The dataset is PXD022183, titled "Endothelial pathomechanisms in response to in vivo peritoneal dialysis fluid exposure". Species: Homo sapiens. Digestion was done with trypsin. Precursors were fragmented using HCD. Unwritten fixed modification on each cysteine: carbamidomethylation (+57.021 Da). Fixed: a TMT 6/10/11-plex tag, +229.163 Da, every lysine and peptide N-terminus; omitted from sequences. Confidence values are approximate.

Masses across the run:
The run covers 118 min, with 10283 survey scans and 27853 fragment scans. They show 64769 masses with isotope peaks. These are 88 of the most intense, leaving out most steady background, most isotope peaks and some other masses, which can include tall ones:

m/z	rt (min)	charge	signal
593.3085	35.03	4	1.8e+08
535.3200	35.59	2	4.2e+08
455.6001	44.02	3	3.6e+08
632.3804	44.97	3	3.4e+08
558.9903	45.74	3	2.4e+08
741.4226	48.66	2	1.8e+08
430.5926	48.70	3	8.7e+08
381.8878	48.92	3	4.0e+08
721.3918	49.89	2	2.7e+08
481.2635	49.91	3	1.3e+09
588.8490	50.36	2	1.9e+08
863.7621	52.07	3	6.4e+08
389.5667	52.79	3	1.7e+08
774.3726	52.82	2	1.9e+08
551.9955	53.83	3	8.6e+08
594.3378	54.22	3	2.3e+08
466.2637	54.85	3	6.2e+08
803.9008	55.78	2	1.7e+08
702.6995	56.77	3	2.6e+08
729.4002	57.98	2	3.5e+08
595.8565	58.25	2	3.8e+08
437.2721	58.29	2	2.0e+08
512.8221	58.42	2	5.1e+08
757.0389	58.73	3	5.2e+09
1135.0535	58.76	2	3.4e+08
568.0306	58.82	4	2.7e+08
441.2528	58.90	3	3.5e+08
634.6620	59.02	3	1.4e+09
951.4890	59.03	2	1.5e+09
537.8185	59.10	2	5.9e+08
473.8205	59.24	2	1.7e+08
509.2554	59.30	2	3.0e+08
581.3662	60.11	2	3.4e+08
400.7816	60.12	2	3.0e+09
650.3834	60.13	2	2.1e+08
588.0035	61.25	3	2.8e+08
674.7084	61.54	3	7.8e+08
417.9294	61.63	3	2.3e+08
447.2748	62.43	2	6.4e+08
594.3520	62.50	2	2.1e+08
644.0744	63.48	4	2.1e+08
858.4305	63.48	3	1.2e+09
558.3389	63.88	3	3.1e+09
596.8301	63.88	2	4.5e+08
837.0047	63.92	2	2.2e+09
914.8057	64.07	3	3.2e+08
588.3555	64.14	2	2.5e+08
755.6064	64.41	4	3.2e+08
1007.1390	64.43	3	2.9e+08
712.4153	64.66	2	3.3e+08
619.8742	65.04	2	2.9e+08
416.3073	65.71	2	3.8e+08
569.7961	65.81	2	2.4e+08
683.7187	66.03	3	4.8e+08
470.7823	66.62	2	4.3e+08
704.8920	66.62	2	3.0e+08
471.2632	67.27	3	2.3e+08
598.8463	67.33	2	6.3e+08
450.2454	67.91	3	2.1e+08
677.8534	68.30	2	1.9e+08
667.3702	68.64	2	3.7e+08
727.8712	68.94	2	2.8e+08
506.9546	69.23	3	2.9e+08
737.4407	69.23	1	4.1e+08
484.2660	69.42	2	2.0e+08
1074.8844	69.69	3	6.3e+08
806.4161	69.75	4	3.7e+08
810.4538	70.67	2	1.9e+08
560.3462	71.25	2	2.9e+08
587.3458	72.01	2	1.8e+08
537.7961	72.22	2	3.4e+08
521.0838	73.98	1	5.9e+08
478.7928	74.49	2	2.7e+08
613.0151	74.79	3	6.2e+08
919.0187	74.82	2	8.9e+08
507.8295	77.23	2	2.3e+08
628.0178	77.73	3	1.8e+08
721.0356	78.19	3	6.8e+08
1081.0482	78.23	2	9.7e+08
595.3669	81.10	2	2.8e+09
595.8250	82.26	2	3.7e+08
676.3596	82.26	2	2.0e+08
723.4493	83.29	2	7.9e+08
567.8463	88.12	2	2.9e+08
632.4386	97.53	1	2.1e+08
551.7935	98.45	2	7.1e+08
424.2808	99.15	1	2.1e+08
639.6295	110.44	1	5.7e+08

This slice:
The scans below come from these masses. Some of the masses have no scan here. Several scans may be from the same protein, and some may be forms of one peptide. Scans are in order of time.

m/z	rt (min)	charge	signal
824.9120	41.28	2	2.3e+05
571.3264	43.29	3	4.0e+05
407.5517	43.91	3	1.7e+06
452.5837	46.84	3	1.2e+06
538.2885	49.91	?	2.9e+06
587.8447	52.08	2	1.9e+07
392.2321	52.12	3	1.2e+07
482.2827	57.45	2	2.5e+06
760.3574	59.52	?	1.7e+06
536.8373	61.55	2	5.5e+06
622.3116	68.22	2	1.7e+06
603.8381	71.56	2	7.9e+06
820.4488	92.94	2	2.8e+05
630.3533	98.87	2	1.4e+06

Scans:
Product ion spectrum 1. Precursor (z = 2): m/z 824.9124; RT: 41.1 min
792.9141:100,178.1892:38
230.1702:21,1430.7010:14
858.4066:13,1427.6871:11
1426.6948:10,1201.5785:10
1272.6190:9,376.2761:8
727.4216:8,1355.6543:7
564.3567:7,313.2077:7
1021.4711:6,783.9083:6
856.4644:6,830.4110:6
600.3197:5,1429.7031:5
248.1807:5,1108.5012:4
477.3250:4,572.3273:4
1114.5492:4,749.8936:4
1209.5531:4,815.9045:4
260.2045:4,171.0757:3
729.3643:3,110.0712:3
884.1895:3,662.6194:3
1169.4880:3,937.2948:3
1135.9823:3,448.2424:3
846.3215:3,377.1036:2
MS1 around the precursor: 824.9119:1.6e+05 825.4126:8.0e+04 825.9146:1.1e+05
Fragment ions: 376.2761 (y1 +K), 477.3250 (y2 +T), 564.3567 (y3 +S), 727.4216 (y4 +Y), 856.4644 (y5 +E), 1114.5492 (y7 +EE), 1201.5785 (y8 +S), 1272.6190 (y9 +A), 448.2424 (b2 +M[Oxidation]A), 600.3197 (b4-CH4SO), 729.3643 (b5-CH4SO), 858.4066 (b6-CH4SO), 1021.4711 (b7-CH4SO), 1108.5012 (b8-CH4SO), 1209.5531 (b9-CH4SO), 792.9141 (p-CH4SO²⁺), 815.9045 (p-H2O²⁺), 230.1702 (intact tag)
Call: M[Oxidation]ASEEEYSTK
Est. probability: 99%
Protein: Isoform 2 of Tropomyosin beta chain (TPM2, P07951-2) (or a close relative)

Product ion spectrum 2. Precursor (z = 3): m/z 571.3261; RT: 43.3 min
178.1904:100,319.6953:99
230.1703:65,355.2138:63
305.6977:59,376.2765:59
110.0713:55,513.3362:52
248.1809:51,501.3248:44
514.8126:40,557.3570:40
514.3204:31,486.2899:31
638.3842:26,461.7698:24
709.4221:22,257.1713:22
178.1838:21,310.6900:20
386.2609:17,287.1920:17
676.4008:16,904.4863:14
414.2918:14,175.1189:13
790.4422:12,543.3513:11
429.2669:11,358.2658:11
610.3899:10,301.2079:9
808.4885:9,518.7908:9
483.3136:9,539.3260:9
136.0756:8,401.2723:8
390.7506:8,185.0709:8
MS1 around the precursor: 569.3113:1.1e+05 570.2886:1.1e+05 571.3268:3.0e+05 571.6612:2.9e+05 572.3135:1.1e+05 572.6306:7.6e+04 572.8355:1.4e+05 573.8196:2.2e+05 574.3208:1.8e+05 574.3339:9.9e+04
Fragment ions: 376.2765 (y1 +K), 513.3362 (y2 +H), 257.1713 (y2²⁺), 676.4008 (y3 +Y), 790.4422 (y4 +N), 904.4863 (y5 +N), 301.2079 (b1 +A), 414.2918 (b2 +L), 501.3248 (b3 +S), 638.3842 (b4 +H), 319.6953 (b4²⁺), 709.4221 (b5 +A), 355.2138 (b5²⁺), 808.4885 (b6 +V), 461.7698 (b7²⁺ +N), 518.7908 (b8²⁺ +N), 358.2658 (y1-H2O), 483.3136 (b3-H2O), 310.6900 (b4-H2O²⁺), 610.3899 (a4), 110.0713 (immonium H), 136.0756 (immonium Y), 230.1703 (intact tag)
Call: ALSHAVNNYHK
Est. probability: 99%
Protein: Apolipoprotein B-100 (APOB, P04114)

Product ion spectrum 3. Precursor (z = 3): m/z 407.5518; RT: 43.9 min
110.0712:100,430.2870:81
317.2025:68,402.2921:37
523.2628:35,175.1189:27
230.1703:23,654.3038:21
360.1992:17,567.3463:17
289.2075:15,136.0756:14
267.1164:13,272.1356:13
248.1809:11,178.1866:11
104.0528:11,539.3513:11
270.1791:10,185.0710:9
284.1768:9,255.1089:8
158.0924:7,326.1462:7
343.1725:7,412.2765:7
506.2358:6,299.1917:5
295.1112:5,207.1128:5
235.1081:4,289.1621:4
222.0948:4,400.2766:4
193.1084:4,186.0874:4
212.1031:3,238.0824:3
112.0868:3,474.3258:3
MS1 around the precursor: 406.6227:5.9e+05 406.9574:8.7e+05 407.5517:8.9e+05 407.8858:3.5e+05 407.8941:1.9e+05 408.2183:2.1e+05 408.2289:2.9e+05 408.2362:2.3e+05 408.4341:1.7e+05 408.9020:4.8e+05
Fragment ions: 175.1189 (y1 +R), 289.1621 (y2 +N), 360.1992 (y3 +A), 523.2628 (y4 +Y), 654.3038 (y5 +M), 317.2025 (b1 +S), 430.2870 (b2 +L), 567.3463 (b3 +H), 284.1768 (b3²⁺), 158.0924 (y1-NH3), 272.1356 (y2-NH3), 343.1725 (y3-NH3), 506.2358 (y4-NH3), 412.2765 (b2-H2O), 289.2075 (a1), 402.2921 (a2), 539.3513 (a3), 186.0874 (internal-AN), 207.1128 (internal-YA-CO), 235.1081 (internal-YA), 267.1164 (internal-MY-CO), 295.1112 (internal-MY), 104.0528 (immonium M), 110.0712 (immonium H), 112.0868 (immonium R-NH3), 136.0756 (immonium Y), 230.1703 (intact tag)
Call: SLHMYANR
Est. probability: 99%
Protein: Apolipoprotein B-100 (APOB, P04114)

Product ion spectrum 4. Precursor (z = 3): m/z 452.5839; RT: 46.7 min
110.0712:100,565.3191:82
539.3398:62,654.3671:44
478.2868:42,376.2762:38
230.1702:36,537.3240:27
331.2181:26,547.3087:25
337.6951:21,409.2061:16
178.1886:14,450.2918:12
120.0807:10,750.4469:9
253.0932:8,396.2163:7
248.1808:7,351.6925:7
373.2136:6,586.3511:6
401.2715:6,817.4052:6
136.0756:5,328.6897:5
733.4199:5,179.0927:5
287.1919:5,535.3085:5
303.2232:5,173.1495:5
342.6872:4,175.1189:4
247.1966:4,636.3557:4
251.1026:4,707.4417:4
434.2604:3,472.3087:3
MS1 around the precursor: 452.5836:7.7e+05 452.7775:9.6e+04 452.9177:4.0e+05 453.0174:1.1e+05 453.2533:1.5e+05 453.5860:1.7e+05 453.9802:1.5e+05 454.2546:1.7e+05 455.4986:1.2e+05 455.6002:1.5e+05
Fragment ions: 376.2762 (y1 +K), 539.3398 (y2 +Y), 654.3671 (y3 +D), 396.2163 (y4²⁺ +H), 331.2181 (b1 +T), 478.2868 (b2 +F), 565.3191 (b3 +S), 351.6925 (b4²⁺ +H), 817.4052 (b5 +D), 409.2061 (b5²⁺), 636.3557 (y3-H2O), 547.3087 (b3-H2O), 342.6872 (b4-H2O²⁺), 303.2232 (a1), 450.2918 (a2), 537.3240 (a3), 253.0932 (internal-HD), 110.0712 (immonium H), 120.0807 (immonium F), 136.0756 (immonium Y), 230.1702 (intact tag)
Call: TFSHDYK
Est. probability: 99%
Protein: Apolipoprotein B-100 (APOB, P04114)

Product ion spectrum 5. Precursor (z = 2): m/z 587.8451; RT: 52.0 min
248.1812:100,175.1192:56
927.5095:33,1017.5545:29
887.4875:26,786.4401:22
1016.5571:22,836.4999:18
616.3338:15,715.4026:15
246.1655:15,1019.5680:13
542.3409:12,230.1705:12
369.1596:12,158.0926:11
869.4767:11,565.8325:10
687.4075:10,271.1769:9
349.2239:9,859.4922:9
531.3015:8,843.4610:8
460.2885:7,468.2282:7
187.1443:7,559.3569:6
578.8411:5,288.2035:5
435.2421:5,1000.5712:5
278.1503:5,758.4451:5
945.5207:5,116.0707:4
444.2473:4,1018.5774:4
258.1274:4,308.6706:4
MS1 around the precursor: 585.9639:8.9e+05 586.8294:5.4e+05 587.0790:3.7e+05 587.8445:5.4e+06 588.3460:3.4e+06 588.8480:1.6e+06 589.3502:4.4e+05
Fragment ions: 175.1192 (y1 +R), 288.2035 (y2 +L), 460.2885 (y4 +AT), 559.3569 (y5 +V), 616.3338 (b4), 715.4026 (b5 +V), 786.4401 (b6 +A), 887.4875 (b7 +T), 1000.5712 (b8 +L), 158.0926 (y1-NH3), 271.1769 (y2-NH3), 869.4767 (b7-H2O), 687.4075 (a5), 758.4451 (a6), 859.4922 (a7), 578.8411 (p-H2O²⁺), 230.1705 (intact tag)
Call: MPGTVATLR
Est. probability: 95%
Protein: Transmembrane protein 198 (TMEM198, Q66K66)

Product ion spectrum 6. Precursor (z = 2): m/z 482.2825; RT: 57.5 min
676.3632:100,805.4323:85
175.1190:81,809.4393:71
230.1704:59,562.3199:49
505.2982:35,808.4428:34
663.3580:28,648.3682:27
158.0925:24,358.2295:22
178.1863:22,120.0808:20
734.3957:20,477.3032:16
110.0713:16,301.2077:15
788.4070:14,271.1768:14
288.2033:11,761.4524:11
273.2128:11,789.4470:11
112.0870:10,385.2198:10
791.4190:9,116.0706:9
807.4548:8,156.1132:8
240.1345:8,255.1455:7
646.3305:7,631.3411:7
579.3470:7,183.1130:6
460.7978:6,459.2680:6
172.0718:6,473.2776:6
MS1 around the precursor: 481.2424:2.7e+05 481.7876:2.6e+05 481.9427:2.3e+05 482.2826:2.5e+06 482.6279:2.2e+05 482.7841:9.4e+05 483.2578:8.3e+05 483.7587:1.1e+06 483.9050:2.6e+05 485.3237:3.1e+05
Fragment ions: 175.1190 (y1 +R), 288.2033 (y2 +L), 459.2680 (y4 +GN), 663.3580 (y6 +GF), 301.2077 (b1 +A), 358.2295 (b2 +G), 505.2982 (b3 +F), 562.3199 (b4 +G), 676.3632 (b5 +N), 789.4470 (b6 +L), 158.0925 (y1-NH3), 271.1768 (y2-NH3), 385.2198 (y3-NH3), 646.3305 (y6-NH3), 273.2128 (a1), 477.3032 (a3), 648.3682 (a5), 761.4524 (a6), 473.2776 (p-H2O²⁺), 172.0718 (internal-GN), 112.0870 (immonium R-NH3), 120.0808 (immonium F), 230.1704 (intact tag)
Call: AGFGNLR
Est. probability: 99%
Protein: Fibroleukin (FGL2, Q14314) (or a close relative)

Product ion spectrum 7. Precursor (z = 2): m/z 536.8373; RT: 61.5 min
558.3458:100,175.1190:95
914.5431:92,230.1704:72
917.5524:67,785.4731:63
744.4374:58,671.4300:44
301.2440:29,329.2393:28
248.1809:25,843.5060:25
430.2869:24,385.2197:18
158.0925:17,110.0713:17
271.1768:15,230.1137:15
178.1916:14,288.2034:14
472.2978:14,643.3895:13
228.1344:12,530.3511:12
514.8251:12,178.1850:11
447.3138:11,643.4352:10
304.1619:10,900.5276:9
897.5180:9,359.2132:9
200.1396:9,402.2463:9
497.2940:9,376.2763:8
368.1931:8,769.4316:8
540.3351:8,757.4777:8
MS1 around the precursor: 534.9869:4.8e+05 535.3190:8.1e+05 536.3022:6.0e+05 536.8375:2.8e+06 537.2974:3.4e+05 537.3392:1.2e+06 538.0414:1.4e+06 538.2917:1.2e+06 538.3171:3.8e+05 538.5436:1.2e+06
Fragment ions: 175.1190 (y1 +R), 288.2034 (y2 +L), 402.2463 (y3 +N), 643.3895 (y5 +QI), 744.4374 (y6 +T), 329.2393 (b1 +V), 430.2869 (b2 +T), 558.3458 (b3 +Q), 671.4300 (b4 +I), 785.4731 (b5 +N), 158.0925 (y1-NH3), 271.1768 (y2-NH3), 385.2197 (y3-NH3), 540.3351 (b3-H2O), 301.2440 (a1), 530.3511 (a3), 643.4352 (a4), 757.4777 (a5), 200.1396 (internal-IN-CO), 228.1344 (internal-IN), 230.1137 (internal-TQ), 230.1704 (intact tag)
Call: VTQINLR
Est. probability: 98%
Protein: Renalase (RNLS, Q5VYX0)

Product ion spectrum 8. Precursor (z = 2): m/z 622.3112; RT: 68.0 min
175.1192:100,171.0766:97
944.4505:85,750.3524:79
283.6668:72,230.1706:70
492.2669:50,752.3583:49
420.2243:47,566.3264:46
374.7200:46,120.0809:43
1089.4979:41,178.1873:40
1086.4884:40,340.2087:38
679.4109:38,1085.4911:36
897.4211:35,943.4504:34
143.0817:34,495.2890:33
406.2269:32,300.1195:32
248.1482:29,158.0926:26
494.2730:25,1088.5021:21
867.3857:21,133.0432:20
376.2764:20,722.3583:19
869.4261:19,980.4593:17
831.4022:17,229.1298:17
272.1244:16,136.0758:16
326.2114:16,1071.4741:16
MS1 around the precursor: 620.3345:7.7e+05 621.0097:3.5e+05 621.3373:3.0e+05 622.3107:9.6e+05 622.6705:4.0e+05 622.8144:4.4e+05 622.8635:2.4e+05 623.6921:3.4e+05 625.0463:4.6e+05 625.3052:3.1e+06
Fragment ions: 175.1192 (y1 +R), 494.2730 (y4 +FTA), 752.3583 (y6 +EE), 867.3857 (y7 +D), 492.2669 (b2 +FD), 750.3524 (b4 +EE), 897.4211 (b5 +F), 158.0926 (y1-NH3), 229.1298 (y2-NH3), 980.4593 (b6-H2O), 722.3583 (a4), 869.4261 (a5), 120.0809 (immonium F), 230.1706 (intact tag)
Call: FDEEFTAR
Est. probability: 99%
Protein: Protein diaphanous homolog 2 (DIAPH2, O60879)

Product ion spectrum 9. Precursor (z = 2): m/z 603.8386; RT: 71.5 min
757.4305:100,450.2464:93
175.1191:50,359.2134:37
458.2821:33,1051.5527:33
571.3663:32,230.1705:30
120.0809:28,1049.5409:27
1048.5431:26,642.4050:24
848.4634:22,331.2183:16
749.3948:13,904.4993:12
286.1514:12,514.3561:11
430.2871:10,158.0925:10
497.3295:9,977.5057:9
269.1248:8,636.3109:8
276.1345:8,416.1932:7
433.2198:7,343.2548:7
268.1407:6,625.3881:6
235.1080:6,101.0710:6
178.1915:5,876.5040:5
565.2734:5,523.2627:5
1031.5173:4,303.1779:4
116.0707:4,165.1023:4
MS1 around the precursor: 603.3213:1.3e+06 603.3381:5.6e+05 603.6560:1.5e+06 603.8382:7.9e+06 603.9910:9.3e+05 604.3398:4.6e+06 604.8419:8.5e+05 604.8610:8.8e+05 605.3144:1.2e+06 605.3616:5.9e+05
Fragment ions: 175.1191 (y1 +R), 303.1779 (y2 +Q), 450.2464 (y3 +F), 565.2734 (y4 +D), 636.3109 (y5 +A), 749.3948 (y6 +L), 848.4634 (y7 +V), 359.2134 (b1 +E), 458.2821 (b2 +V), 571.3663 (b3 +L), 642.4050 (b4 +A), 757.4305 (b5 +D), 904.4993 (b6 +F), 158.0925 (y1-NH3), 286.1514 (y2-NH3), 433.2198 (y3-NH3), 331.2183 (a1), 430.2871 (a2), 876.5040 (a6), 276.1345 (internal-FQ), 101.0710 (immonium Q), 120.0809 (immonium F), 230.1705 (intact tag)
Call: EVLADFQR
Est. probability: 99%
Protein: Cartilage-associated protein (CRTAP, O75718)

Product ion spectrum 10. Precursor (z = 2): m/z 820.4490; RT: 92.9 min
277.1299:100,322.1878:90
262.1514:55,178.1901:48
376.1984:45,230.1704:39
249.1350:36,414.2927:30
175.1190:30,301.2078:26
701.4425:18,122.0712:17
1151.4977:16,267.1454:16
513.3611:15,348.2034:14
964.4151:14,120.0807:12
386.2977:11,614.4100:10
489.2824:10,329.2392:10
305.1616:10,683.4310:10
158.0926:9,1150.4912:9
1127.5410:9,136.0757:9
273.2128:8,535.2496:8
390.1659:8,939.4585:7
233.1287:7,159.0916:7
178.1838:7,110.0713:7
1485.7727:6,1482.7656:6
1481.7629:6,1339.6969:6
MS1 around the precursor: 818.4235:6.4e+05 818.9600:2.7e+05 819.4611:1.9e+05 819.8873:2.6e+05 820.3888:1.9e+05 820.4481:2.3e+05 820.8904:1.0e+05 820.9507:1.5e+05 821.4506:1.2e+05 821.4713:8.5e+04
Fragment ions: 175.1190 (y1 +R), 322.1878 (y2 +F), 939.4585 (y7), 1127.5410 (y9 +TS), 1339.6969 (y11 +LV), 301.2078 (b1 +A), 414.2927 (b2 +L), 513.3611 (b3 +V), 614.4100 (b4 +T), 701.4425 (b5 +S), 158.0926 (y1-NH3), 305.1616 (y2-NH3), 683.4310 (b5-H2O), 273.2128 (a1), 386.2977 (a2), 390.1659 (internal-PYE), 120.0807 (immonium F), 136.0757 (immonium Y), 230.1704 (intact tag)
Call: ALVTSPYELDFR
Est. probability: 99%
Protein: Protein diaphanous homolog 2 (DIAPH2, O60879)

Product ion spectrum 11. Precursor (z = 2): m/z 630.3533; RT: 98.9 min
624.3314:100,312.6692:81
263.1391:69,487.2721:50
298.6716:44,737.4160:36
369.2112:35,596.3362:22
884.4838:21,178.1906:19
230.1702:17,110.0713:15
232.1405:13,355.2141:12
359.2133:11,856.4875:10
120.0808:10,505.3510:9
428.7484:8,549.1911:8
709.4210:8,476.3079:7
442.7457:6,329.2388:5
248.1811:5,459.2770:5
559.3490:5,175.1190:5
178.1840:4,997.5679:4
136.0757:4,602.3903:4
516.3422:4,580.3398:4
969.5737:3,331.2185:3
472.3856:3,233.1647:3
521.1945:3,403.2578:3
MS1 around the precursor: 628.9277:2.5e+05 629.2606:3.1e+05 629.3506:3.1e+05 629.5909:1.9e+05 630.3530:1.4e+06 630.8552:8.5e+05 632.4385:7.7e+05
Fragment ions: 263.1391 (y2 +PF), 359.2133 (b1 +E), 487.2721 (b2 +Q), 624.3314 (b3 +H), 737.4160 (b4 +L), 369.2112 (b4²⁺), 884.4838 (b5 +F), 442.7457 (b5²⁺), 997.5679 (b6 +L), 331.2185 (a1), 459.2770 (a2), 596.3362 (a3), 709.4210 (a4), 856.4875 (a5), 969.5737 (a6), 110.0713 (immonium H), 120.0808 (immonium F), 230.1702 (intact tag)
Call: EQHLFLPF
Est. probability: 98%
Protein: Apolipoprotein B-100 (APOB, P04114)

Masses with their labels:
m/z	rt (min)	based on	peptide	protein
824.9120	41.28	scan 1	M[Oxidation]ASEEEYSTK	TPM2 (or a close relative)
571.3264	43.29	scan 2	ALSHAVNNYHK	APOB
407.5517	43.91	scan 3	SLHMYANR	APOB
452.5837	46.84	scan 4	TFSHDYK	APOB
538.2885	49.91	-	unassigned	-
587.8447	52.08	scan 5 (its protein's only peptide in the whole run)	MPGTVATLR	TMEM198 (rests on one peptide)
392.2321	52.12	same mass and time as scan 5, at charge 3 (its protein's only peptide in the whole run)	MPGTVATLR	TMEM198 (rests on one peptide)
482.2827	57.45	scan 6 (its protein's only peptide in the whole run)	AGFGNLR	FGL2 (or a close relative) (rests on one peptide)
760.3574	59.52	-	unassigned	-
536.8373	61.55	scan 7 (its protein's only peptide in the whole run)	VTQINLR	RNLS (rests on one peptide)
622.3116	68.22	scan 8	FDEEFTAR	DIAPH2
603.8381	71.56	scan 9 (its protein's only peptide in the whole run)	EVLADFQR	CRTAP (rests on one peptide)
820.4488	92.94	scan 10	ALVTSPYELDFR	DIAPH2
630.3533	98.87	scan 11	EQHLFLPF	APOB

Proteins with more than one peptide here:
- Scans 2, 3, 4 and 11: 4 peptides of Apolipoprotein B-100 (APOB, P04114). These scans cover residues 263-270, 444-454, 1203-1210 and 1941-1947 of its 4563 residues.
- Scans 8 and 10: 2 peptides of Protein diaphanous homolog 2 (DIAPH2, O60879). These scans cover residues 335-346 and 504-511 of its 1101 residues.